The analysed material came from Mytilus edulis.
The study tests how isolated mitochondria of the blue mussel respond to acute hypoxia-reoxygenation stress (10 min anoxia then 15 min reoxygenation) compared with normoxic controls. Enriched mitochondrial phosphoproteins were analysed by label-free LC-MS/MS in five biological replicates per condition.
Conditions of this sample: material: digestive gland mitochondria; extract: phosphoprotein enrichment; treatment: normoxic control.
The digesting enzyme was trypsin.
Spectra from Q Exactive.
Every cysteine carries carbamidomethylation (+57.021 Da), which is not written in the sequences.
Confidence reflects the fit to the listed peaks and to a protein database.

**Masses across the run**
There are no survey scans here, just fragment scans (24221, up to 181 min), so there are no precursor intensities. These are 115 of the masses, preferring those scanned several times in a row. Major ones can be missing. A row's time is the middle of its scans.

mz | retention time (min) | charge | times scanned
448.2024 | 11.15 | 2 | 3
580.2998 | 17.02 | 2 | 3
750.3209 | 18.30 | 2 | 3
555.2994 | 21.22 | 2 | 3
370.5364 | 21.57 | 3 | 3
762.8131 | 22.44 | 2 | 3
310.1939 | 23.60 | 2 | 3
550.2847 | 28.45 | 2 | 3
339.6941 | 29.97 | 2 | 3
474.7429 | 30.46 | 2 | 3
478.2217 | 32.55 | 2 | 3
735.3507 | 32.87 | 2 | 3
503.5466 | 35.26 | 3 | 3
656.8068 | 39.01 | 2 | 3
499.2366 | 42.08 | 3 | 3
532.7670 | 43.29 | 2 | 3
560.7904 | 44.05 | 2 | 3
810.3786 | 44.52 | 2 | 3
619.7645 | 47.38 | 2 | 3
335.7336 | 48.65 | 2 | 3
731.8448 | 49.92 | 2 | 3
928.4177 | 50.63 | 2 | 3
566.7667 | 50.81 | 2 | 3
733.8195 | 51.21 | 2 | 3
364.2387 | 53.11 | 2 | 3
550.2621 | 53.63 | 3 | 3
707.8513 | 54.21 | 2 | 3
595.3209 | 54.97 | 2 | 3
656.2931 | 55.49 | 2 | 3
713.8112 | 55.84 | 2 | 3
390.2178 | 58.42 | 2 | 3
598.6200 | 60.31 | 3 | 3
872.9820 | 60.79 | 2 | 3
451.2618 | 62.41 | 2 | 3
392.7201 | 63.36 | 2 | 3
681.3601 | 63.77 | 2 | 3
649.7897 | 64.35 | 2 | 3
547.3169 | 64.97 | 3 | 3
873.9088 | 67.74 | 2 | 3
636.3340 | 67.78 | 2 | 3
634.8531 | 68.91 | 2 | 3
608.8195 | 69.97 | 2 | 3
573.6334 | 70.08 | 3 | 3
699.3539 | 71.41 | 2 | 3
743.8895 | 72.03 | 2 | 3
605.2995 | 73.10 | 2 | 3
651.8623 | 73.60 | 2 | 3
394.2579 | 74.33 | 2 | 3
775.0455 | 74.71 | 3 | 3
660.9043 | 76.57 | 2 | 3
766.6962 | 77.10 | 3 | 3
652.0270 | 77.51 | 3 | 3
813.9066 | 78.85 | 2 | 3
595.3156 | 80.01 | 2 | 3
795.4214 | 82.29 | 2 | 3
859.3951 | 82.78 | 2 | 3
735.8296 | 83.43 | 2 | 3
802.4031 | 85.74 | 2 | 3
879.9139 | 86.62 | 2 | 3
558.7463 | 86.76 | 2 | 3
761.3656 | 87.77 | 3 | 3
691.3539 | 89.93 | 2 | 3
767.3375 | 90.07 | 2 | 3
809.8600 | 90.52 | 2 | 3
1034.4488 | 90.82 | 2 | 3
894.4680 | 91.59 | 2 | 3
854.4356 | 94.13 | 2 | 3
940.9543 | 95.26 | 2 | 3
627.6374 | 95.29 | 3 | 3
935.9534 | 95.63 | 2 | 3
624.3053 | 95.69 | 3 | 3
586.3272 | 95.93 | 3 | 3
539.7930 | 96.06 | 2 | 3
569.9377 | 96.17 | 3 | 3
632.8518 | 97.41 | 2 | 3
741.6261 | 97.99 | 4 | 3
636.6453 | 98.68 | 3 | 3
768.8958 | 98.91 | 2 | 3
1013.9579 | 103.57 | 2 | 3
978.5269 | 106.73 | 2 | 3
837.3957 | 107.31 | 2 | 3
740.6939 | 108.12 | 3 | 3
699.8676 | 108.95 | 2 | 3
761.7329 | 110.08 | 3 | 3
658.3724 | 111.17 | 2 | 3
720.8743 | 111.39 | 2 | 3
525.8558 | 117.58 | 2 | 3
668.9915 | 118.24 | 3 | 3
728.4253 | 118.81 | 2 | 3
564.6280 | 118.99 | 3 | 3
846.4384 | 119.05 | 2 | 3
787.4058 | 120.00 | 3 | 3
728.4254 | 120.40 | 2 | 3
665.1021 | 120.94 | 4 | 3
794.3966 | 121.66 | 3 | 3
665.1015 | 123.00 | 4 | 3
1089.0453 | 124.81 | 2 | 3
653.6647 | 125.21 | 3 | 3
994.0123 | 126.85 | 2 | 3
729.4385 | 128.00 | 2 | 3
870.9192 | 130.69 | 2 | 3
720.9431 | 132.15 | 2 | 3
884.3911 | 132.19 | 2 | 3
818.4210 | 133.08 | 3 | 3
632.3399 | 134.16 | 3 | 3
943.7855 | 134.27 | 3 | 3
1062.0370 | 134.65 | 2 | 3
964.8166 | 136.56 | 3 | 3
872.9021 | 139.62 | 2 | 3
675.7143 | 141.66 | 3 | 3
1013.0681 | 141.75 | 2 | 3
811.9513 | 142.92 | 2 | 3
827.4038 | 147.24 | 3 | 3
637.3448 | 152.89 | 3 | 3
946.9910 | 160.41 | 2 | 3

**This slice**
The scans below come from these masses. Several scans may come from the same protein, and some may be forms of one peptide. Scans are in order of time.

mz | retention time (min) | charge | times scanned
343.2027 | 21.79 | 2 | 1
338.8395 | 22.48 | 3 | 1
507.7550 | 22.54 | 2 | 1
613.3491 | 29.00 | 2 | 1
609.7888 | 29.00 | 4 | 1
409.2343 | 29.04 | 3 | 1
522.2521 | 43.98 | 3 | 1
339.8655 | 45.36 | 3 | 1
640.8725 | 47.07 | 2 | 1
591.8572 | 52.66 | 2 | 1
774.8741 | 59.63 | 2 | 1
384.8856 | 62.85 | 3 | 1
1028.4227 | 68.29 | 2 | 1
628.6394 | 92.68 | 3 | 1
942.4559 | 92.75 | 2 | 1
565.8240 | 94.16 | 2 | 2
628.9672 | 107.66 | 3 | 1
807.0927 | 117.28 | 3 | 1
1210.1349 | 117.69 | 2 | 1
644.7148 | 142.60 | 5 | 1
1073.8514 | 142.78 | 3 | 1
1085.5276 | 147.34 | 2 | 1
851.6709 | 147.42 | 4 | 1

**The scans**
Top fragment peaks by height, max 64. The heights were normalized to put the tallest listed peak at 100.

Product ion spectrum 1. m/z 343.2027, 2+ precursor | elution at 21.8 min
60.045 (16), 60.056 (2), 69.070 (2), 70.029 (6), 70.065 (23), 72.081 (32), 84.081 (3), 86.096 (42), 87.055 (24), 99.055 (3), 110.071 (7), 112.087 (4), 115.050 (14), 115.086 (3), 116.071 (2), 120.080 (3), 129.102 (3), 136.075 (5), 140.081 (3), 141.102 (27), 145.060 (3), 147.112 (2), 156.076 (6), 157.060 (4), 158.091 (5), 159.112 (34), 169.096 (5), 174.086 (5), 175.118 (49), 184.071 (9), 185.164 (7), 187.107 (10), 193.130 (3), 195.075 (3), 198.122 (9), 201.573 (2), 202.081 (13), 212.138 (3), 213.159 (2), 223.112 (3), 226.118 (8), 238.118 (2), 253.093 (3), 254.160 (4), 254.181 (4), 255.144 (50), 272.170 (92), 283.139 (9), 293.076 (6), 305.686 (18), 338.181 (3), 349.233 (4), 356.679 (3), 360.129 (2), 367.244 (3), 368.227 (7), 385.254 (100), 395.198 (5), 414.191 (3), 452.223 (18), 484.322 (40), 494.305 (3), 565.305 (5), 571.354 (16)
Call: GGSVIPR (prob. 99%)
Peak identities: 60.045 is immonium S; 70.065 is immonium P; 72.081 is immonium V; 86.096 is immonium L/I; 87.055 is a(2); 112.087 is immonium R-NH3; 115.050 is b(2); 145.060 is int GS; 158.091 is y(1)-NH3; 159.112 is int SV-CO; 169.096 is int SV-H2O; 174.086 is a(3); 175.118 is y(1); 184.071 is b(3)-H2O; 185.164 is int VI-CO; 187.107 is int SV; 202.081 is b(3); 213.159 is int VI; 254.160 is y(2)-H2O; 255.144 is y(2)-NH3; 272.170 is y(2); 283.139 is b(4)-H2O; 305.686 is y(6)-H2O^2; 367.244 is y(3)-H2O; 368.227 is y(3)-NH3; 385.254 is y(3); 484.322 is y(4); 571.354 is y(5)

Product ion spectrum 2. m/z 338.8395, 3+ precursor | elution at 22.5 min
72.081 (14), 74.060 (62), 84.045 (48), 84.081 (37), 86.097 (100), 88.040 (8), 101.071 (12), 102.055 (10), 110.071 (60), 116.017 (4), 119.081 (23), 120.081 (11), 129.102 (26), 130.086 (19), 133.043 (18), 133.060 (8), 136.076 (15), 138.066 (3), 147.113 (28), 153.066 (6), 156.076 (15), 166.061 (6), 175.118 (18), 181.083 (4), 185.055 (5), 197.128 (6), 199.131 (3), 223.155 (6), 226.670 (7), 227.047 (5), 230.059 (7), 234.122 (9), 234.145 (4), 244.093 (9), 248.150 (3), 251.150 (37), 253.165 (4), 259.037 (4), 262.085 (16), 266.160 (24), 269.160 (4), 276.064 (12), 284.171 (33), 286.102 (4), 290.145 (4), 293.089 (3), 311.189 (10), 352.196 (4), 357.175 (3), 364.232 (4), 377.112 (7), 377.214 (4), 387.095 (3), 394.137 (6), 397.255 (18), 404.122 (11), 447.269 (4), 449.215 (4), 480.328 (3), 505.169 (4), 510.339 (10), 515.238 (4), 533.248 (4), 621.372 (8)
Call: TCDQLLHK (prob. 99%)
Peak identities: 74.060 is y(1)^2; 84.045 is immonium Q-NH3; 84.081 is immonium K-NH3; 86.097 is immonium L/I; 88.040 is immonium D; 101.071 is immonium Q; 110.071 is immonium H; 129.102 is y(1)-H2O; 130.086 is y(1)-NH3; 133.043 is immonium C(cam); 147.113 is y(1); 199.131 is y(3)^2; 223.155 is int LH-CO; 244.093 is int DQ; 251.150 is int LH; 262.085 is b(2); 266.160 is y(2)-H2O; 276.064 is int CD; 284.171 is y(2); 311.189 is y(5)-NH3^2; 357.175 is int DQL; 364.232 is int LLH; 377.112 is b(3); 377.214 is y(6)^2; 397.255 is y(3); 404.122 is int CDQ; 505.169 is b(4); 510.339 is y(4); 621.372 is y(5)-NH3

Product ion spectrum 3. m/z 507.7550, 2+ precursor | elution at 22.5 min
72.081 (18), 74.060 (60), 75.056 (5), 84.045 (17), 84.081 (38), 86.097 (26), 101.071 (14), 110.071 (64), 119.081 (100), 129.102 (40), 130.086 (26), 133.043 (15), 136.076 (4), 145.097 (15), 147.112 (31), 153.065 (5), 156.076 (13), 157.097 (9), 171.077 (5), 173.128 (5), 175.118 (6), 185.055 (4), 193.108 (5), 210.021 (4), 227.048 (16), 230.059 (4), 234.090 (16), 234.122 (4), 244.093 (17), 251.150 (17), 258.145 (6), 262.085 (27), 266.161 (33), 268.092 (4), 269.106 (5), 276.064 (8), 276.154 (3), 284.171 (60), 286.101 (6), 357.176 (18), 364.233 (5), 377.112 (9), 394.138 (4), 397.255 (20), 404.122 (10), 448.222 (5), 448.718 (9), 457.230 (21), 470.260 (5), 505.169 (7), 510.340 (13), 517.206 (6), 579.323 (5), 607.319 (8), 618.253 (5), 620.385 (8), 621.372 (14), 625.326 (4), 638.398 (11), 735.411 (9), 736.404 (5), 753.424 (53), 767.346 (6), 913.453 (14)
Same neutral mass as scan 2, at another charge and at about the same time. Shared peaks include scan 2's b(2), b(3), b(4), y(1), y(2), y(3) and y(4).
Call: TCDQLLHK (prob. 99%)
Peak identities: 74.060 is a(1); 84.045 is immonium Q-NH3; 84.081 is immonium K-NH3; 86.097 is immonium L/I; 101.071 is immonium Q; 110.071 is immonium H; 129.102 is y(1)-H2O; 130.086 is y(1)-NH3; 133.043 is immonium C(cam); 147.112 is y(1); 234.090 is a(2); 244.093 is int DQ; 251.150 is int LH; 262.085 is b(2); 266.161 is y(2)-H2O; 276.064 is int CD; 284.171 is y(2); 357.176 is int DQL; 364.233 is int LLH; 377.112 is b(3); 397.255 is y(3); 404.122 is int CDQ; 448.222 is y(7)-H2O^2; 448.718 is y(7)-NH3^2; 457.230 is y(7)^2; 470.260 is int DQLL; 505.169 is b(4); 510.340 is y(4); 517.206 is int CDQL; 618.253 is b(5); 621.372 is y(5)-NH3; 638.398 is y(5); 735.411 is y(6)-H2O; 736.404 is y(6)-NH3; 753.424 is y(6); 913.453 is y(7)

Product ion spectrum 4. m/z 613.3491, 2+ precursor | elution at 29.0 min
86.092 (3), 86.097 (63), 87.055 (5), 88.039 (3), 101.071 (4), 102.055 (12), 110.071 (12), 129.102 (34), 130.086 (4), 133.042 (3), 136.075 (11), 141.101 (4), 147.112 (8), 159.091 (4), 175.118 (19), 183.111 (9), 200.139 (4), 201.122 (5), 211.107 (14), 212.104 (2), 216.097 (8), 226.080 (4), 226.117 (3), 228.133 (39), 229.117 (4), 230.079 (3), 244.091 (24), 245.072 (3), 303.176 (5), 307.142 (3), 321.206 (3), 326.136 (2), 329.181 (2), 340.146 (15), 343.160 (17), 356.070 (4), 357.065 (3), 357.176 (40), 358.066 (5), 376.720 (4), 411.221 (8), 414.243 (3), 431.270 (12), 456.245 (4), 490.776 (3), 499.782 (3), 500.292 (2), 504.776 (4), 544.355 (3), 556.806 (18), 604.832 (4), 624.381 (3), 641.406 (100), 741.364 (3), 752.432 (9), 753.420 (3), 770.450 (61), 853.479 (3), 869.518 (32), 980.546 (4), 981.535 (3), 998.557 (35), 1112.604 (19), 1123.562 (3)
Call: INEVEPIKQR (prob. 99%)
Peak identities: 86.097 is immonium L/I; 87.055 is immonium N; 101.071 is immonium Q; 102.055 is immonium E; 175.118 is y(1); 200.139 is a(2); 201.122 is int EV-CO; 211.107 is b(2)-NH3; 216.097 is int NE-CO; 226.080 is int NE-H2O; 228.133 is b(2); 229.117 is int EV; 244.091 is int NE; 303.176 is y(2); 321.206 is y(5)^2; 329.181 is a(3); 340.146 is b(3)-NH3; 343.160 is int NEV; 357.176 is b(3); 376.720 is y(6)-H2O^2; 414.243 is y(3)-NH3; 431.270 is y(3); 456.245 is b(4); 490.776 is y(8)-H2O^2; 499.782 is y(8)^2; 544.355 is y(4); 556.806 is y(9)^2; 604.832 is precursor-NH3^2; 624.381 is y(5)-NH3; 641.406 is y(5); 752.432 is y(6)-H2O; 753.420 is y(6)-NH3; 770.450 is y(6); 869.518 is y(7); 980.546 is y(8)-H2O; 981.535 is y(8)-NH3; 998.557 is y(8); 1112.604 is y(9)

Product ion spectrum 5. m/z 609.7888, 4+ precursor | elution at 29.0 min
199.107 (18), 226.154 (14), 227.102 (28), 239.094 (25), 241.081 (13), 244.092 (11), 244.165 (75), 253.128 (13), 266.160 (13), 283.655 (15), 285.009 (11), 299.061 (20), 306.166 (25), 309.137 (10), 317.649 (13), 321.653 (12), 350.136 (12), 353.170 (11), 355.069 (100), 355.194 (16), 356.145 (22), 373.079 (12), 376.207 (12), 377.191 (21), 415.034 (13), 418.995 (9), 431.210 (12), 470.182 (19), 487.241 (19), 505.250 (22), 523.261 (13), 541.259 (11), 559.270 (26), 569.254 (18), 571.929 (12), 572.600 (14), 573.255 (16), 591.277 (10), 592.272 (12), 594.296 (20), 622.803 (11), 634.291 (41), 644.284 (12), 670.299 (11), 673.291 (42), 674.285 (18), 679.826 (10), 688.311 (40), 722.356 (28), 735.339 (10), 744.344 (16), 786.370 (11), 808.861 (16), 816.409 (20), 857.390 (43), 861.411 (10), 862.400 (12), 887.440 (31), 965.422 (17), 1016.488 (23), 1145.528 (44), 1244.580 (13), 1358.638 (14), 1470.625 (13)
Call: HKQEAQPEENVEEAKEGEEPK as its M+1 isotope (prob. 99%)
Peak identities: 199.107 is int PE-CO; 226.154 is y(2)-H2O; 227.102 is int PE; 244.092 is int EN; 244.165 is y(2); 253.128 is b(4)-H2O^2; 266.160 is b(2); 353.170 is b(6)-NH3^2; 355.194 is y(3)-H2O; 356.145 is int PEE; 376.207 is b(3)-H2O; 377.191 is b(3)-NH3; 470.182 is int PEEN; 505.250 is b(4)-H2O; 523.261 is b(4); 541.259 is y(5)-H2O; 559.270 is y(5); 569.254 is int PEENV; 571.929 is y(15)^3; 594.296 is b(5); 622.803 is y(11)^2; 670.299 is y(6)-H2O; 679.826 is y(12)^2; 688.311 is y(6); 722.356 is b(6); 735.339 is y(13)-H2O^2; 744.344 is y(13)^2; 808.861 is y(14)^2; 816.409 is y(7); 857.390 is y(15)^2; 887.440 is y(8); 1016.488 is y(9); 1145.528 is y(10); 1358.638 is y(12)

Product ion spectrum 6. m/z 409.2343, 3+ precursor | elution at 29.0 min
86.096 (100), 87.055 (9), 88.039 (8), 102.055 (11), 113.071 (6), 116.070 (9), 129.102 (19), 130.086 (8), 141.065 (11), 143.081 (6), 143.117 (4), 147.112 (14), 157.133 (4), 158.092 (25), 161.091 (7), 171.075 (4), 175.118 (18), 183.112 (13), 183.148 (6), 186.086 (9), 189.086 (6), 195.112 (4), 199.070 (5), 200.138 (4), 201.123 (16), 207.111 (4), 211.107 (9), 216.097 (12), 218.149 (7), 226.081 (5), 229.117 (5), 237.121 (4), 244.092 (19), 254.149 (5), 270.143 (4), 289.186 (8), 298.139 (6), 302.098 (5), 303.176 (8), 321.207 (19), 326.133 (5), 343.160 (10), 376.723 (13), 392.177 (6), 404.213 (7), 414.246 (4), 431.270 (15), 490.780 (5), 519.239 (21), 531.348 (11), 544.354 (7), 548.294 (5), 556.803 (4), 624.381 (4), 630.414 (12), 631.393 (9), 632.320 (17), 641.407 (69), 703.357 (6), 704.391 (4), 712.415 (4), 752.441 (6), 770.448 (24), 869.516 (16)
Same neutral mass as scan 4, in a different charge state and at about the same time. Recurring here: that scan's y(2), y(3), y(4), y(5), y(5)^2, y(6), y(7) and y(9)^2.
Call: INEVEPIKQR (prob. 99%)
Peak identities: 86.096 is immonium L/I; 87.055 is immonium N; 102.055 is immonium E; 158.092 is y(1)-NH3; 175.118 is y(1); 200.138 is a(2); 201.123 is int EV-CO; 211.107 is b(2)-NH3; 216.097 is int NE-CO; 226.081 is int NE-H2O; 229.117 is int EV; 244.092 is int NE; 303.176 is y(2); 321.207 is y(5)^2; 343.160 is int NEV; 376.723 is y(6)-H2O^2; 414.246 is y(3)-NH3; 431.270 is y(3); 490.780 is y(8)-H2O^2; 544.354 is y(4); 548.294 is y(9)-NH3^2; 556.803 is y(9)^2; 624.381 is y(5)-NH3; 641.407 is y(5); 752.441 is y(6)-H2O; 770.448 is y(6); 869.516 is y(7)
Probable second peptide in the scan: NALDDAAK/2 at m/z 409.21, with 147.112 is y(1); 186.086 is b(2); 218.149 is y(2); 289.186 is y(3); 404.213 is y(4); 519.239 is y(5); 632.320 is y(6); 703.357 is y(7)

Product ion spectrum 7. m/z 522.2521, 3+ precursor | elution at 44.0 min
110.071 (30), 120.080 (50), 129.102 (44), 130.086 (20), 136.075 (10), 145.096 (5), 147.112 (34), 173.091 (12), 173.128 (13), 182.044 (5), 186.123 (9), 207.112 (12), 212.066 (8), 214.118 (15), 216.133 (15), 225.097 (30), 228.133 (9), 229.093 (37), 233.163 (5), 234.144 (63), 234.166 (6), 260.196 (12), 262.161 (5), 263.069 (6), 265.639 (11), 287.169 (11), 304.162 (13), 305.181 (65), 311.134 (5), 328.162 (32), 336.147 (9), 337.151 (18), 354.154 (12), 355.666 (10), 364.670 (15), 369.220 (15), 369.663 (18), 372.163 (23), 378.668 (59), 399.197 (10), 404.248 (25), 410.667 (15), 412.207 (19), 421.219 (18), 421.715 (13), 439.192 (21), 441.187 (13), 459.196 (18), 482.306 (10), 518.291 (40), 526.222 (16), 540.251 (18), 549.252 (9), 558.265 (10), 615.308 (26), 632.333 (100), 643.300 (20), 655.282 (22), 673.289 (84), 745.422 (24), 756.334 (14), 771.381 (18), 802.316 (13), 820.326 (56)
Call: FSHSVDM[+15.9949]INNVASK (prob. 99%)
Peak identities: 110.071 is immonium H; 120.080 is immonium F; 129.102 is y(1)-H2O; 130.086 is y(1)-NH3; 147.112 is y(1); 186.123 is int NV-CO; 207.112 is a(2); 214.118 is int NV; 216.133 is y(2)-H2O; 225.097 is int SH; 228.133 is int IN; 229.093 is int NN; 234.144 is y(2); 263.069 is int DM[+15.9949]; 287.169 is y(3)-H2O; 305.181 is y(3); 328.162 is int NNV; 337.151 is b(6)^2; 354.154 is b(3)-H2O; 372.163 is b(3); 399.197 is int NNVA; 404.248 is y(4); 410.667 is b(7)^2; 439.192 is int HSVD; 441.187 is b(4)-H2O; 459.196 is b(4); 518.291 is y(5); 540.251 is b(5)-H2O; 558.265 is b(5); 615.308 is y(6)-NH3; 632.333 is y(6); 655.282 is b(6)-H2O; 673.289 is b(6); 745.422 is y(7); 802.316 is b(7)-H2O; 820.326 is b(7)

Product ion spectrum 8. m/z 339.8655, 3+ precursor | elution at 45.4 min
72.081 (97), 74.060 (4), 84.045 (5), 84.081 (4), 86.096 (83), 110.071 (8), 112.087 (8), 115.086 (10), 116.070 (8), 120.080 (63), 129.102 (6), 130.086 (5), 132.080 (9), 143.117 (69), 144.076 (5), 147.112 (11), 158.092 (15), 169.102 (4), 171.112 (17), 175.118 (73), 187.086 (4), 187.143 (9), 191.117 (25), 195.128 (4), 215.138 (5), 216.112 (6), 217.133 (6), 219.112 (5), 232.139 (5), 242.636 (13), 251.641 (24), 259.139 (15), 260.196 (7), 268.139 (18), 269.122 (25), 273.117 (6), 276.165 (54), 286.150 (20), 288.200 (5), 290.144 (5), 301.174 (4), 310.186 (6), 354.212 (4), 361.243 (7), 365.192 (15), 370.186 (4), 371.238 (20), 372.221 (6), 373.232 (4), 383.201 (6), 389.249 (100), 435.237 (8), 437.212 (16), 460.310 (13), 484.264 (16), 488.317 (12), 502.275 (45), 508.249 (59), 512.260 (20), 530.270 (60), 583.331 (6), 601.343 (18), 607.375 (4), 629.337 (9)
Call: ERPFVLTR (prob. 99%)
Peak identities: 72.081 is immonium V; 74.060 is immonium T; 84.045 is immonium E-H2O; 86.096 is immonium L/I; 112.087 is immonium R-NH3; 120.080 is immonium F; 158.092 is y(1)-NH3; 175.118 is y(1); 187.143 is int LT-CO; 195.128 is y(3)^2; 215.138 is int LT; 259.139 is y(2)-NH3; 268.139 is b(2)-H2O; 269.122 is b(2)-NH3; 276.165 is y(2); 286.150 is b(2); 365.192 is b(3)-H2O; 371.238 is y(3)-H2O; 372.221 is y(3)-NH3; 383.201 is b(3); 389.249 is y(3); 488.317 is y(4); 502.275 is a(4); 512.260 is b(4)-H2O; 530.270 is b(4); 601.343 is a(5); 629.337 is b(5)

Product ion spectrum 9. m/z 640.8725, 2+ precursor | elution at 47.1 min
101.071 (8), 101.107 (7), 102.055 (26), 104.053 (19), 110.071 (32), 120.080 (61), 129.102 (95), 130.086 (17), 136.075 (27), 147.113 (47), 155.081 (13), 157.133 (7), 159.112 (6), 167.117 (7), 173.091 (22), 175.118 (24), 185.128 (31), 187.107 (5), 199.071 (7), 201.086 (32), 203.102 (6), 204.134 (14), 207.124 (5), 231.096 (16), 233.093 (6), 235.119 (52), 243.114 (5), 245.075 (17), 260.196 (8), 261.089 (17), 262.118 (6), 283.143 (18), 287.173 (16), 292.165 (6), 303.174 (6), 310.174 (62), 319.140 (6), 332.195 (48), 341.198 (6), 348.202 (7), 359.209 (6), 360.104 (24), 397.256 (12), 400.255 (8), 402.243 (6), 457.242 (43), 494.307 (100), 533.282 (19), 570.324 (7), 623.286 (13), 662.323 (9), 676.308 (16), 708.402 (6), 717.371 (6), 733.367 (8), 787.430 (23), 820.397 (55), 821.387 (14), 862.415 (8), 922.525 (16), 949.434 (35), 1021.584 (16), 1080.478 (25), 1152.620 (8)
Call: KMVTIVDPHLK (prob. 99%)
Peak identities: 101.107 is a(1); 104.053 is immonium M; 110.071 is immonium H; 129.102 is y(1)-H2O; 130.086 is y(1)-NH3; 147.113 is y(1); 243.114 is b(2)-NH3; 260.196 is y(2); 287.173 is b(5)^2; 341.198 is b(3)-H2O; 348.202 is int PHL; 359.209 is b(3); 397.256 is y(3); 402.243 is y(7)-H2O^2; 494.307 is y(4); 708.402 is y(6); 787.430 is b(7); 922.525 is y(8); 1021.584 is y(9)

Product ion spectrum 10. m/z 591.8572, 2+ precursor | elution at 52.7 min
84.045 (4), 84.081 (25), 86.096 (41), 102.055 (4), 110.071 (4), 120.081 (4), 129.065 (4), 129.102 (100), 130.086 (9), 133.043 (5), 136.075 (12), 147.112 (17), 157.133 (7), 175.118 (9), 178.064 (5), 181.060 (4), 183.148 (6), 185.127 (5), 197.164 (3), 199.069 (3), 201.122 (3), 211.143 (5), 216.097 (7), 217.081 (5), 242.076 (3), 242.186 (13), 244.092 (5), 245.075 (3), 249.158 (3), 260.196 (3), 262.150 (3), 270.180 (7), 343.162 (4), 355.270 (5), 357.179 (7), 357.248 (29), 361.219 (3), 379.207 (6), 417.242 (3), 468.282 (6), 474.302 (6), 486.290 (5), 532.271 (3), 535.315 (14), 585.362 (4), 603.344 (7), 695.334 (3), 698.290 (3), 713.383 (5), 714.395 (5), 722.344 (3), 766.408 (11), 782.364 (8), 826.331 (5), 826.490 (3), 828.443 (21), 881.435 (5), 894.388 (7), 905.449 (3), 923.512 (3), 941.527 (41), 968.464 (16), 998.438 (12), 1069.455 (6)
Call: IKINEVEPIK (prob. 99%)
Peak identities: 84.045 is immonium E-H2O; 84.081 is immonium K-NH3; 86.096 is immonium L/I; 102.055 is immonium E; 129.102 is y(1)-H2O; 130.086 is y(1)-NH3; 147.112 is y(1); 242.186 is b(2); 260.196 is y(2); 343.162 is int NEV; 355.270 is b(3); 357.248 is y(3); 468.282 is y(4)-H2O; 486.290 is y(4); 535.315 is y(9)^2; 585.362 is y(5); 714.395 is y(6); 828.443 is y(7); 923.512 is b(8); 941.527 is y(8)

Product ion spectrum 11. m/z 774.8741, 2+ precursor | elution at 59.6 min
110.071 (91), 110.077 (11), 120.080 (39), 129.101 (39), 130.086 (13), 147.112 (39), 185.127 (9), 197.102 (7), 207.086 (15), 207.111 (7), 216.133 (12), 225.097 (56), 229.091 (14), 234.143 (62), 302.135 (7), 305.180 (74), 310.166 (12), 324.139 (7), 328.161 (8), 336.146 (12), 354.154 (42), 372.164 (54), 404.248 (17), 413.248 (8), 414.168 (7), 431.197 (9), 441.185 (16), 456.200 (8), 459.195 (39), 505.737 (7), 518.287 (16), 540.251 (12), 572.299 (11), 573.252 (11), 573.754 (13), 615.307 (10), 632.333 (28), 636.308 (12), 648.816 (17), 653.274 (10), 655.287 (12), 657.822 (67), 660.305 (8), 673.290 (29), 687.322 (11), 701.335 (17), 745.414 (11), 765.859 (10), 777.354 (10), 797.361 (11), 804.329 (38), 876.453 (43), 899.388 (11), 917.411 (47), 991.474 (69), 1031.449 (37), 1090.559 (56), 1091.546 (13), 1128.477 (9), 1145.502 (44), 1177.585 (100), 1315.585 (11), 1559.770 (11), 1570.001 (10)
Against scan 7, this peptide measures about 16.00 Da lighter. Shared peaks include that scan's b(6), y(1), y(2), y(3), y(4), y(5), y(6) and y(7). Shifted by that mass: scan 7's b(7) to 804.329.
Call: FSHSVDMINNVASK (prob. 99%)
Peak identities: 110.071 is immonium H; 120.080 is immonium F; 129.101 is y(1)-H2O; 130.086 is y(1)-NH3; 147.112 is y(1); 197.102 is int SH-CO; 207.086 is int SH-H2O; 207.111 is a(2); 216.133 is y(2)-H2O; 225.097 is int SH; 229.091 is int NN; 234.143 is y(2); 305.180 is y(3); 328.161 is int NNV; 354.154 is b(3)-H2O; 372.164 is b(3); 404.248 is y(4); 431.197 is a(4); 441.185 is b(4)-H2O; 459.195 is b(4); 518.287 is y(5); 540.251 is b(5)-H2O; 573.252 is b(10)^2; 573.754 is b(10)^2 M+1; 615.307 is y(6)-NH3; 632.333 is y(6); 648.816 is y(12)-H2O^2; 655.287 is b(6)-H2O; 657.822 is y(12)^2; 673.290 is b(6); 701.335 is y(13)^2; 745.414 is y(7); 765.859 is precursor-H2O^2; 804.329 is b(7); 876.453 is y(8); 899.388 is b(8)-H2O; 917.411 is b(8); 991.474 is y(9); 1031.449 is b(9); 1090.559 is y(10); 1128.477 is b(10)-NH3; 1145.502 is b(10); 1177.585 is y(11); 1315.585 is b(12)

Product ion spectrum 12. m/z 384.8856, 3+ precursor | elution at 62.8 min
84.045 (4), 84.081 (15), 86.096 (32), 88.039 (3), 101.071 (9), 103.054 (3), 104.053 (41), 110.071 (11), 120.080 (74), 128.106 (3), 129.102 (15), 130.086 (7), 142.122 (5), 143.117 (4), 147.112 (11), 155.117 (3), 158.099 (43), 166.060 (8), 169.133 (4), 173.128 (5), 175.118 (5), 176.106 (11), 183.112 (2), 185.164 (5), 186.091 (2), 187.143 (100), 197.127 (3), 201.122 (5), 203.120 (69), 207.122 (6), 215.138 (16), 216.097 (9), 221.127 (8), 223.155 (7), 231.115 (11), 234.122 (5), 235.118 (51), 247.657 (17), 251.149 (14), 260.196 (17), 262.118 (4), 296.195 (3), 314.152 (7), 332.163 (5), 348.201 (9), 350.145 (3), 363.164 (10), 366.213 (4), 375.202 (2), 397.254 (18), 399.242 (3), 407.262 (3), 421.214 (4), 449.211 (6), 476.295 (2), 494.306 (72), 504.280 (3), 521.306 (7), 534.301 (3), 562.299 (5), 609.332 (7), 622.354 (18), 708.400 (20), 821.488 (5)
Relative to scan 9, this peptide measures about 128.10 Da lighter. Shared peaks include scan 9's y(1), y(2), y(3), y(4) and y(6). Shifted by that mass: that scan's b(3) to 231.115 (b(2) here).
Call: MVTIVDPHLK (prob. 99%)
Peak identities: 84.081 is immonium K-NH3; 86.096 is immonium L/I; 88.039 is immonium D; 104.053 is immonium M; 110.071 is immonium H; 129.102 is y(1)-H2O; 130.086 is y(1)-NH3; 147.112 is y(1); 203.120 is a(2); 231.115 is b(2); 247.657 is y(4)^2; 260.196 is y(2); 314.152 is b(3)-H2O; 332.163 is b(3); 348.201 is int PHL; 350.145 is int DPH; 397.254 is y(3); 449.211 is int VDPH; 476.295 is y(4)-H2O; 494.306 is y(4); 609.332 is y(5); 708.400 is y(6); 821.488 is y(7)

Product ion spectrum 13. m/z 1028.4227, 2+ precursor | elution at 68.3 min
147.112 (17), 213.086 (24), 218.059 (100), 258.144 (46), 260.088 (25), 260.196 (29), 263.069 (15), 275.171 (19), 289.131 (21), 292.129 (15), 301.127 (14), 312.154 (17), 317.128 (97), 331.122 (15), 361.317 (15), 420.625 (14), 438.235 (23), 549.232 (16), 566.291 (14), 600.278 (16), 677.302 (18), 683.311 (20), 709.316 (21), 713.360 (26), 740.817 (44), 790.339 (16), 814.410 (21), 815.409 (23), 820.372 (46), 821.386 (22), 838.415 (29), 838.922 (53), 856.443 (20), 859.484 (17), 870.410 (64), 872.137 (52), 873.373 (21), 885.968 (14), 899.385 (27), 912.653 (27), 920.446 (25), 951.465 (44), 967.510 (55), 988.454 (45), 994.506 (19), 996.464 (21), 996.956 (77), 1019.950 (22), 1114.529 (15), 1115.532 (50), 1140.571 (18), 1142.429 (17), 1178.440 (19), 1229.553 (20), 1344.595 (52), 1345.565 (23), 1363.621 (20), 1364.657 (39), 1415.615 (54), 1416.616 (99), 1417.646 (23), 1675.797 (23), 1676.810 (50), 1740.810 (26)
Call: ASGDM[+15.9949]YADDYHTFQYQK (prob. 99%)
Peak identities: 147.112 is y(1); 258.144 is y(2)-NH3; 275.171 is y(2); 331.122 is b(4); 438.235 is y(3); 566.291 is y(4); 713.360 is y(5); 814.410 is y(6); 951.465 is y(7); 1114.529 is y(8); 1178.440 is b(11)-CH4SO; 1229.553 is y(9); 1415.615 is y(11)

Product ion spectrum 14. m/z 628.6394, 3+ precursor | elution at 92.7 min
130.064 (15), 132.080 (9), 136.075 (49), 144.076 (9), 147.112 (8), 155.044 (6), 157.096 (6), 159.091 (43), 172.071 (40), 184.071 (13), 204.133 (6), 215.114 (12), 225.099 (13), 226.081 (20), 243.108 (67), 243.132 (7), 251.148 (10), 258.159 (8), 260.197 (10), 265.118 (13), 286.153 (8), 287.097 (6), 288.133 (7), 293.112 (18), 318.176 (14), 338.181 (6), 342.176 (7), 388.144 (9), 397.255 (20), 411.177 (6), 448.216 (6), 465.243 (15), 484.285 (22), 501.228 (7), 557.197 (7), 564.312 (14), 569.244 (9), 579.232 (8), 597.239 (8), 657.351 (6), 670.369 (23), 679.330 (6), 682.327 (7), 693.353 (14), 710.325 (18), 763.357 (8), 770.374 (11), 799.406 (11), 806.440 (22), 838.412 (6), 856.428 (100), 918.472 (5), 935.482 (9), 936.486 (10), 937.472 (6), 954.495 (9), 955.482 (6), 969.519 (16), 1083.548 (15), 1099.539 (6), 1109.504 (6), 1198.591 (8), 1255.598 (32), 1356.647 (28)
Call: NGAVWTGDNIGEWSHLK (prob. 99%)
Peak identities: 144.076 is a(2); 147.112 is y(1); 155.044 is b(2)-NH3; 159.091 is immonium W; 172.071 is b(2); 215.114 is a(3); 225.099 is b(3)-H2O; 226.081 is b(3)-NH3; 243.108 is b(3); 251.148 is int HL; 258.159 is int VW-CO; 260.197 is y(2); 286.153 is int VW; 287.097 is int GDN; 288.133 is int WT; 338.181 is int SHL; 342.176 is b(4); 388.144 is int TGDN; 397.255 is y(3); 411.177 is int WSH; 484.285 is y(4); 670.369 is y(5); 763.357 is y(13)-NH3^2; 799.406 is y(6); 838.412 is y(7)-H2O; 856.428 is y(7); 969.519 is y(8); 1083.548 is y(9); 1198.591 is y(10); 1255.598 is y(11); 1356.647 is y(12)
Probable second peptide in the scan: GVYELEVFNGK/2 at m/z 627.82, with 157.096 is b(2); 204.133 is y(2); 318.176 is y(3); 465.243 is y(4); 564.312 is y(5); 693.353 is y(6); 806.440 is y(7); 935.482 is y(8)

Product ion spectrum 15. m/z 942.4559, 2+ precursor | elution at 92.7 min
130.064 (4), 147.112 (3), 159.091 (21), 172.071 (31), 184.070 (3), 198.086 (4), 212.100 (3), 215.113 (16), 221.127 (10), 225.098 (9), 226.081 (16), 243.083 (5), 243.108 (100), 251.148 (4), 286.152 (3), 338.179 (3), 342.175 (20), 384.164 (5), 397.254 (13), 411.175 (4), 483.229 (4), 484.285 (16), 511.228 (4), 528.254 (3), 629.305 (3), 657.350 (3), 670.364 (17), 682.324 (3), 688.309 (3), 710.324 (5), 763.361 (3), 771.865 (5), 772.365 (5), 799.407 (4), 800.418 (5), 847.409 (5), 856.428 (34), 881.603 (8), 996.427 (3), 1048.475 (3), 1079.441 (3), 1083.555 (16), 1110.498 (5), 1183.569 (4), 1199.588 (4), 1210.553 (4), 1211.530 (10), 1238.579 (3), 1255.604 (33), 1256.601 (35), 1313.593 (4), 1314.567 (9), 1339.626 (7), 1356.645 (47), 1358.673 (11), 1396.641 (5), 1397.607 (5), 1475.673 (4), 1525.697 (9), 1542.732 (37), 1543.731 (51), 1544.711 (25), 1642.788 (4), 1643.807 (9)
Same neutral mass as scan 14, at another charge and at about the same time. Shared peaks include that scan's y(3), y(4), y(5), y(6), y(7), y(9), y(11) and y(12).
Call: NGAVWTGDNIGEWSHLK (prob. 99%)
Peak identities: 147.112 is y(1); 159.091 is immonium W; 172.071 is b(2); 215.113 is a(3); 225.098 is b(3)-H2O; 226.081 is b(3)-NH3; 243.108 is b(3); 251.148 is int HL; 286.152 is int VW; 338.179 is int SHL; 342.175 is b(4); 397.254 is y(3); 411.175 is int WSH; 484.285 is y(4); 511.228 is b(5)-NH3; 528.254 is b(5); 629.305 is b(6); 670.364 is y(5); 763.361 is y(13)-NH3^2; 771.865 is y(13)^2; 772.365 is y(13)^2 M+1; 799.407 is y(6); 856.428 is y(7); 1083.555 is y(9); 1238.579 is y(11)-NH3; 1255.604 is y(11); 1256.601 is y(11) M+1; 1339.626 is y(12)-NH3; 1356.645 is y(12); 1525.697 is y(13)-NH3; 1542.732 is y(13); 1543.731 is y(13) M+1

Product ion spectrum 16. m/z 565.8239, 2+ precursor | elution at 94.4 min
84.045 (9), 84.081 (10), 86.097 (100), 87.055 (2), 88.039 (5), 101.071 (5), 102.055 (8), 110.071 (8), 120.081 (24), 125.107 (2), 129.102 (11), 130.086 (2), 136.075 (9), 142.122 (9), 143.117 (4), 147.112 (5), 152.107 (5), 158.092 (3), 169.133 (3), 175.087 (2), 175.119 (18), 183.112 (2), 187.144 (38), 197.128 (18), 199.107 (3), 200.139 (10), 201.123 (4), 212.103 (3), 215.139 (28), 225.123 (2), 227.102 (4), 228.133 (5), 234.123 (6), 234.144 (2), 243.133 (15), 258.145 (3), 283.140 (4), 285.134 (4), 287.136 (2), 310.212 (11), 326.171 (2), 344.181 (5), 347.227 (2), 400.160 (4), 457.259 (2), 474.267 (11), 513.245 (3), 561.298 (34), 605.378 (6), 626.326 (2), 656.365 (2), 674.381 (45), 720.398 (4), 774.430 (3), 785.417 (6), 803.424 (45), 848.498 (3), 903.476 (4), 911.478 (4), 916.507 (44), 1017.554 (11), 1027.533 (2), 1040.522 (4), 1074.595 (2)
Call: LTLELSGLER (prob. 99%)
Peak identities: 84.045 is immonium E-H2O; 86.097 is immonium L/I; 102.055 is immonium E; 158.092 is y(1)-NH3; 175.119 is y(1); 183.112 is int LS-H2O; 187.144 is a(2); 197.128 is b(2)-H2O; 201.123 is int LS; 215.139 is b(2); 225.123 is int LE-H2O; 243.133 is int LE; 258.145 is int LSG; 287.136 is y(2)-NH3; 310.212 is b(3)-H2O; 326.171 is int TLE-H2O; 344.181 is int TLE; 474.267 is y(4); 561.298 is y(5); 656.365 is y(6)-H2O; 674.381 is y(6); 785.417 is y(7)-H2O; 803.424 is y(7); 916.507 is y(8); 1017.554 is y(9)

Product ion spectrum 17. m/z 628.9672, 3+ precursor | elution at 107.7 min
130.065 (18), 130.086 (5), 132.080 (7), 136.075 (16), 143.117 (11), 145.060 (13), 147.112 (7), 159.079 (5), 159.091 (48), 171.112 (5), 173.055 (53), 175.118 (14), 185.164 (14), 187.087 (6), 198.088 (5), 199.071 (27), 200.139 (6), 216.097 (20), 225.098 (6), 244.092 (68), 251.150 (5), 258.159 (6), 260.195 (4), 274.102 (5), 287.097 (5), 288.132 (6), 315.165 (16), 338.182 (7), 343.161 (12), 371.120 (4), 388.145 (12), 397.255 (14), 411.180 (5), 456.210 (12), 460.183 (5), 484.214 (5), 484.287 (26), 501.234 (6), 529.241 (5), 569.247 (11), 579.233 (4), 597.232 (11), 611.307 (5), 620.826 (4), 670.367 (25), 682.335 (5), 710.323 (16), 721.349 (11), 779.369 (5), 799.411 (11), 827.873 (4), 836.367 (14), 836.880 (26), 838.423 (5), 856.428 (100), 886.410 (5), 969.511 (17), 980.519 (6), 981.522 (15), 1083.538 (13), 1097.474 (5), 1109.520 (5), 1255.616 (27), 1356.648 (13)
Compared with scan 15, this peptide measures about 0.98 Da heavier. Shared peaks include that scan's y(1), y(3), y(4), y(5), y(6), y(7), y(11) and y(12). Shifted by that mass: scan 15's b(2) to 173.055, b(3) to 244.092, b(4) to 343.161, b(5) to 529.241.
Call: N[+0.9840]GAVWTGDNIGEWSHLK (prob. 95%)
Peak identities: 130.086 is y(1)-NH3; 143.117 is int AV-CO; 145.060 is a(2); 147.112 is y(1); 159.091 is immonium W; 171.112 is int AV; 173.055 is b(2); 216.097 is a(3); 225.098 is int SH; 244.092 is b(3); 251.150 is int HL; 260.195 is y(2); 274.102 is int TGD; 287.097 is int GDN; 288.132 is int WT; 315.165 is a(4); 338.182 is int SHL; 343.161 is b(4); 388.145 is int TGDN; 397.255 is y(3); 411.180 is int WSH; 460.183 is int WTGD; 484.287 is y(4); 529.241 is b(5); 670.367 is y(5); 799.411 is y(6); 838.423 is y(7)-H2O; 856.428 is y(7); 969.511 is y(8); 1255.616 is y(11); 1356.648 is y(12)

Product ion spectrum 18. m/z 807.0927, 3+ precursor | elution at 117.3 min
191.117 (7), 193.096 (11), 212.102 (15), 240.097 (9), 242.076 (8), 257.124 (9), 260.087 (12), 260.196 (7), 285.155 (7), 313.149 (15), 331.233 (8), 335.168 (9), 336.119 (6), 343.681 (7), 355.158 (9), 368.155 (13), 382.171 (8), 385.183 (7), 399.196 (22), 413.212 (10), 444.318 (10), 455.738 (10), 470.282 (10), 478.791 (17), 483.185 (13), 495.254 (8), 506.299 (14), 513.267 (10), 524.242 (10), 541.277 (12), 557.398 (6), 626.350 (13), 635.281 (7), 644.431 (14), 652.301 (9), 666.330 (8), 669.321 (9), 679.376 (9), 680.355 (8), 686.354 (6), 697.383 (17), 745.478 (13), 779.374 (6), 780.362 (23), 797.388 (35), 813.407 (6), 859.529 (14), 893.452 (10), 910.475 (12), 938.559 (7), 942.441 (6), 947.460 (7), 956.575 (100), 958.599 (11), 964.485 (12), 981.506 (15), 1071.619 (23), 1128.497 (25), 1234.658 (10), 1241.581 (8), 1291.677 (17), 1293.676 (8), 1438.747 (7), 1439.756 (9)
Call: IGNQQQQLAFGYDPNTSLLAIK (prob. 99%)
Peak identities: 212.102 is int PN; 257.124 is int QQ; 260.196 is y(2); 285.155 is b(3); 313.149 is int PNT; 331.233 is y(3); 336.119 is int GYD; 385.183 is int QQQ; 413.212 is b(4); 444.318 is y(4); 470.282 is y(9)-NH3^2; 478.791 is y(9)^2; 483.185 is int FGYD; 513.267 is int PNTSL; 524.242 is b(5)-NH3; 541.277 is b(5); 557.398 is y(5); 626.350 is int PNTSLL; 644.431 is y(6); 652.301 is b(6)-NH3; 669.321 is b(6); 745.478 is y(7); 779.374 is b(7)-H2O; 780.362 is b(7)-NH3; 797.388 is b(7); 859.529 is y(8); 893.452 is b(8)-NH3; 910.475 is b(8); 938.559 is y(9)-H2O; 956.575 is y(9); 964.485 is b(9)-NH3; 981.506 is b(9); 1234.658 is y(11); 1291.677 is y(12); 1438.747 is y(13); 1439.756 is y(13) M+1

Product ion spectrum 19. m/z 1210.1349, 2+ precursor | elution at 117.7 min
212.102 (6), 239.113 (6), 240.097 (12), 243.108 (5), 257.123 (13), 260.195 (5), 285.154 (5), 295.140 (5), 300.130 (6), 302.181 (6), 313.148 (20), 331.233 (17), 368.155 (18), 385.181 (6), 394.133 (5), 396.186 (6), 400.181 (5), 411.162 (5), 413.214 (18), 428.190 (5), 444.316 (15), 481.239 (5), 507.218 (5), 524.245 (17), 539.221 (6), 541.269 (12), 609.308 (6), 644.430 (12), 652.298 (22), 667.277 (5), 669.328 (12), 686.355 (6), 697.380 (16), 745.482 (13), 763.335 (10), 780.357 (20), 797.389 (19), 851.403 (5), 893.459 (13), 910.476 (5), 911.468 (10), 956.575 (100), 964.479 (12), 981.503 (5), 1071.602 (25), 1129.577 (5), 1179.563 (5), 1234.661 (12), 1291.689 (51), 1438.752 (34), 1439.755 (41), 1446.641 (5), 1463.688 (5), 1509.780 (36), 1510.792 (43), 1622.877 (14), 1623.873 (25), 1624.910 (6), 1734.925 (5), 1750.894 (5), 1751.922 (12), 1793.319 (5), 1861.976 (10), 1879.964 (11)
Same neutral mass as scan 18, in a different charge state and at about the same time. Recurring here: scan 18's y(3), y(4), y(6), y(7), y(9), y(11), y(12) and y(13).
Call: IGNQQQQLAFGYDPNTSLLAIK (prob. 99%)
Peak identities: 212.102 is int PN; 243.108 is int NQ; 257.123 is int QQ; 260.195 is y(2); 285.154 is b(3); 295.140 is int PNT-H2O; 300.130 is int GNQ; 313.148 is int PNT; 331.233 is y(3); 385.181 is int QQQ; 396.186 is b(4)-NH3; 400.181 is int PNTS; 413.214 is b(4); 428.190 is int GNQQ; 444.316 is y(4); 524.245 is b(5)-NH3; 541.269 is b(5); 644.430 is y(6); 652.298 is b(6)-NH3; 669.328 is b(6); 745.482 is y(7); 780.357 is b(7)-NH3; 797.389 is b(7); 893.459 is b(8)-NH3; 910.476 is b(8); 956.575 is y(9); 964.479 is b(9)-NH3; 981.503 is b(9); 1071.602 is y(10); 1234.661 is y(11); 1291.689 is y(12); 1438.752 is y(13); 1439.755 is y(13) M+1; 1446.641 is b(13)-NH3; 1463.688 is b(13); 1509.780 is y(14); 1510.792 is y(14) M+1; 1622.877 is y(15); 1623.873 is y(15) M+1; 1861.976 is y(17)-NH3

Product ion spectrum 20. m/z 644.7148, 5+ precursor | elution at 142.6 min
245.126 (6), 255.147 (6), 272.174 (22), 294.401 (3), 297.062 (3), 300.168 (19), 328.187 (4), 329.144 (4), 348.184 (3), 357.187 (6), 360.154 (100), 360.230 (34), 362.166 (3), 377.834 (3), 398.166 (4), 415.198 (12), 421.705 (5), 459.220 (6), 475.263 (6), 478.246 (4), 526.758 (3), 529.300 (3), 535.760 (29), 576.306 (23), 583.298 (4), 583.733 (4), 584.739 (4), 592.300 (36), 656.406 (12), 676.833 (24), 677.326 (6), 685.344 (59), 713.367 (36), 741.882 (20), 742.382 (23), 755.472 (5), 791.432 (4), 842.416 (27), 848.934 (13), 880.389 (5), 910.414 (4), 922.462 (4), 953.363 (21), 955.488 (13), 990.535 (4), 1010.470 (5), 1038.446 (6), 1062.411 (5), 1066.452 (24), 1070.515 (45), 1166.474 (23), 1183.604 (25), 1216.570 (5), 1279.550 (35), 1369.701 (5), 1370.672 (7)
Call: NVDANM[+15.9949]DKFDIPFDVIWLDIEHTDGKR (prob. 99%)
Peak identities: 245.126 is int PF; 272.174 is int IW-CO; 300.168 is int IW; 328.187 is int DVI; 329.144 is b(3); 348.184 is y(6)-H2O^2; 357.187 is y(6)^2; 360.154 is int PFD; 360.230 is y(3); 362.166 is int FDV; 415.198 is int WLD; 421.705 is y(7)^2; 459.220 is int PFDV; 475.263 is y(4); 478.246 is y(8)^2; 526.758 is y(9)-H2O^2; 535.760 is y(9)^2; 576.306 is y(5); 583.298 is y(10)-H2O^2; 583.733 is b(10)^2; 592.300 is y(10)^2; 676.833 is y(11)-NH3^2; 685.344 is y(11)^2; 713.367 is y(6); 741.882 is y(12)^2; 742.382 is y(12)^2 M+1; 791.432 is y(13)^2; 842.416 is y(7); 848.934 is y(14)^2; 922.462 is y(15)^2; 955.488 is y(8); 1010.470 is b(17)-NH3^2; 1070.515 is y(9); 1166.474 is b(10); 1183.604 is y(10); 1279.550 is b(11); 1369.701 is y(11)

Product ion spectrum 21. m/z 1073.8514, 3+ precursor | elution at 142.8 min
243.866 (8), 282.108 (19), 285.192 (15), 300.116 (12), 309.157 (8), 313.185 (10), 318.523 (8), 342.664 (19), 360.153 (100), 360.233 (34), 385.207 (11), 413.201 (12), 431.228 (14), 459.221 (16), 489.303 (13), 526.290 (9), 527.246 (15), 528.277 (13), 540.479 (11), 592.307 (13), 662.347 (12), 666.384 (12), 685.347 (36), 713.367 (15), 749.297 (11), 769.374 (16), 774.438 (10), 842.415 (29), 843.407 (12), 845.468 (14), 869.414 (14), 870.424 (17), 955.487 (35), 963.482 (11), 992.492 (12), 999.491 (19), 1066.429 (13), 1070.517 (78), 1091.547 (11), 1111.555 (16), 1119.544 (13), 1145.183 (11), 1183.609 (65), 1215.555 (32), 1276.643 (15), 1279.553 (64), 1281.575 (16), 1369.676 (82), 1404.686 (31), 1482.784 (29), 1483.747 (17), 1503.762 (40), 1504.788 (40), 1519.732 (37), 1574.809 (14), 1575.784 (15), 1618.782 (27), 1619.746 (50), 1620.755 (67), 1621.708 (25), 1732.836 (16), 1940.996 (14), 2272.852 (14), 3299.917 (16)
Same neutral mass as scan 20, at another charge and at about the same time. The peaks in common include that scan's y(6), y(7), y(8), y(9), y(10), y(10)^2, y(11) and y(11)^2.
Call: NVDANM[+15.9949]DKFDIPFDVIWLDIEHTDGKR (prob. 90%)
Peak identities: 360.153 is int PFD; 360.233 is y(3); 413.201 is y(7)-NH3^2; 459.221 is int PFDV; 527.246 is y(9)-NH3^2; 592.307 is y(10)^2; 685.347 is y(11)^2; 713.367 is y(6); 842.415 is y(7); 955.487 is y(8); 1070.517 is y(9); 1183.609 is y(10); 1215.555 is b(11)-CH4SO; 1279.553 is b(11); 1369.676 is y(11); 1482.784 is y(12); 1621.708 is b(14)-NH3; 1940.996 is y(16)

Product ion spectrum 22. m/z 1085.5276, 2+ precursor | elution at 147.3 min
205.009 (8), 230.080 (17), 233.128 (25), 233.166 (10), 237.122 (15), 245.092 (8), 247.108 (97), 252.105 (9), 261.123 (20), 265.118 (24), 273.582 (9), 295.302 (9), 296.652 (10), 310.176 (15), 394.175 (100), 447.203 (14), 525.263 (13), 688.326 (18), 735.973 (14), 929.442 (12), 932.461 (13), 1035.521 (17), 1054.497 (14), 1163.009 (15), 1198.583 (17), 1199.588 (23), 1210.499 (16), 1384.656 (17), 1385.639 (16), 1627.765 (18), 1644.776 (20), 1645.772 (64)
Call: YTFLPYWYTVFYNTYK as its M+1 isotope (prob. 99%)
Peak identities: 233.128 is int PY-CO; 237.122 is a(2); 247.108 is b(2)-H2O; 261.123 is int PY; 265.118 is b(2); 310.176 is y(2); 394.175 is b(3)-H2O; 447.203 is int PYW; 525.263 is b(4); 688.326 is y(5); 1035.521 is y(8); 1198.583 is y(9); 1199.588 is y(9) M+1; 1384.656 is y(10); 1627.765 is y(12)-NH3; 1644.776 is b(12); 1645.772 is b(12) M+1

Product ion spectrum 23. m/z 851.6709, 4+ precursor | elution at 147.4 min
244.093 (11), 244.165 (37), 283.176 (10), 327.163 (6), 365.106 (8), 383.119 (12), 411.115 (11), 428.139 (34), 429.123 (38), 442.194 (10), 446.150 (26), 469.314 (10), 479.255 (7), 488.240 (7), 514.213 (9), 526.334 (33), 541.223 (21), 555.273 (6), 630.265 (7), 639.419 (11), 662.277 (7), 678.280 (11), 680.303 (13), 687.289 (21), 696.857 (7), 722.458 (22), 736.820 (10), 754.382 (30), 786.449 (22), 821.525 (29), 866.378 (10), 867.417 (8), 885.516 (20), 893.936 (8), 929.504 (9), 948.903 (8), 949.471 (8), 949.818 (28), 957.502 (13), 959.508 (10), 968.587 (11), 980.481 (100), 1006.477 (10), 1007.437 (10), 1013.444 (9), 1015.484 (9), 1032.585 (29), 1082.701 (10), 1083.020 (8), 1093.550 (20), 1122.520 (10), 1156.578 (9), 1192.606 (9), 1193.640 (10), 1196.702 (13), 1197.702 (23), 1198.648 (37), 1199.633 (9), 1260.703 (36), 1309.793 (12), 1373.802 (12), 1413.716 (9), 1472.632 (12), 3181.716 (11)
Call: QDSDIPQTDTHWFSESGVIDLFVM[+15.9949]LGPKPK (prob. 90%)
Peak identities: 244.093 is b(2); 244.165 is y(2); 283.176 is int GPK; 428.139 is b(4)-H2O; 429.123 is b(4)-NH3; 442.194 is int PQTD; 446.150 is b(4); 469.314 is y(4); 526.334 is y(5); 541.223 is b(5)-H2O; 639.419 is y(6); 680.303 is int PQTDTH; 722.458 is y(7)-CH4SO; 786.449 is y(7); 821.525 is y(8)-CH4SO; 885.516 is y(8); 968.587 is y(9)-CH4SO; 1007.437 is b(18)-NH3^2; 1032.585 is y(9); 1196.702 is y(11)-CH4SO; 1260.703 is y(11); 1309.793 is y(12)-CH4SO; 1373.802 is y(12)

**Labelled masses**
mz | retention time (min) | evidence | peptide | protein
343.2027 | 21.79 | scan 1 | GGSVIPR | Glucosidase II subunit alpha (A0A8S3QER1)
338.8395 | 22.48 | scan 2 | TCDQLLHK | proton-translocating NAD(P)(+) transhydrogenase (A0A8S3VGK0)
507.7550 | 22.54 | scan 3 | TCDQLLHK | proton-translocating NAD(P)(+) transhydrogenase (A0A8S3VGK0)
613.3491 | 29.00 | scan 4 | INEVEPIKQR | Glucosidase II subunit alpha (A0A8S3QER1)
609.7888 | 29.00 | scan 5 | HKQEAQPEENVEEAKEGEEPK as its M+1 isotope | Glucosidase II subunit alpha (A0A8S3QER1)
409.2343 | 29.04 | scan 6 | INEVEPIKQR | Glucosidase II subunit alpha (A0A8S3QER1)
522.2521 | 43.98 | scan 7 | FSHSVDM[+15.9949]INNVASK | Glucosidase II subunit alpha (A0A8S3QER1)
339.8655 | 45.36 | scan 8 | ERPFVLTR | Glucosidase II subunit alpha (A0A8S3QER1)
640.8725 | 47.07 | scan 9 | KMVTIVDPHLK | Glucosidase II subunit alpha (A0A8S3QER1)
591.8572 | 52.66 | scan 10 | IKINEVEPIK | Glucosidase II subunit alpha (A0A8S3QER1)
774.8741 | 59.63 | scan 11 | FSHSVDMINNVASK | Glucosidase II subunit alpha (A0A8S3QER1)
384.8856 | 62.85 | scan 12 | MVTIVDPHLK | Glucosidase II subunit alpha (A0A8S3QER1)
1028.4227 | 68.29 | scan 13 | ASGDM[+15.9949]YADDYHTFQYQK | Glucosidase II subunit alpha (A0A8S3QER1)
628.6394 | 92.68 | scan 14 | NGAVWTGDNIGEWSHLK | Glucosidase II subunit alpha (A0A8S3QER1)
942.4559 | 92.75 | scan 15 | NGAVWTGDNIGEWSHLK | Glucosidase II subunit alpha (A0A8S3QER1)
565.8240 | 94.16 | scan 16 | LTLELSGLER | Glucosidase II subunit alpha (A0A8S3QER1)
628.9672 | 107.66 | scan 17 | N[+0.9840]GAVWTGDNIGEWSHLK | Glucosidase II subunit alpha (A0A8S3QER1)
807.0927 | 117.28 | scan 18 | IGNQQQQLAFGYDPNTSLLAIK | Glucosidase II subunit alpha (A0A8S3QER1)
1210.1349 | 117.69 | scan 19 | IGNQQQQLAFGYDPNTSLLAIK | Glucosidase II subunit alpha (A0A8S3QER1)
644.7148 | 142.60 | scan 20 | NVDANM[+15.9949]DKFDIPFDVIWLDIEHTDGKR | Glucosidase II subunit alpha (A0A8S3QER1)
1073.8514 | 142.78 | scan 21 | NVDANM[+15.9949]DKFDIPFDVIWLDIEHTDGKR | Glucosidase II subunit alpha (A0A8S3QER1)
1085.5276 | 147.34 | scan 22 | YTFLPYWYTVFYNTYK as its M+1 isotope | Glucosidase II subunit alpha (A0A8S3QER1)
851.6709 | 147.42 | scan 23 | QDSDIPQTDTHWFSESGVIDLFVM[+15.9949]LGPKPK | Glucosidase II subunit alpha (A0A8S3QER1)

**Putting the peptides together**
- Scans 1, 4, 5, 6, 7, 8, 9, 10, 11, 12, 13, 14, 15, 16, 17, 18, 19, 20, 21, 22 and 23: 15 peptides of Glucosidase II subunit alpha (MEDL_10364, A0A8S3QER1). These scans cover residues 80-89, 94-105, 156-176, 319-348, 382-408, 417-430, 433-443, 566-573, 582-598, 676-691, 766-772, 800-816 and 867-888 of its 903 residues.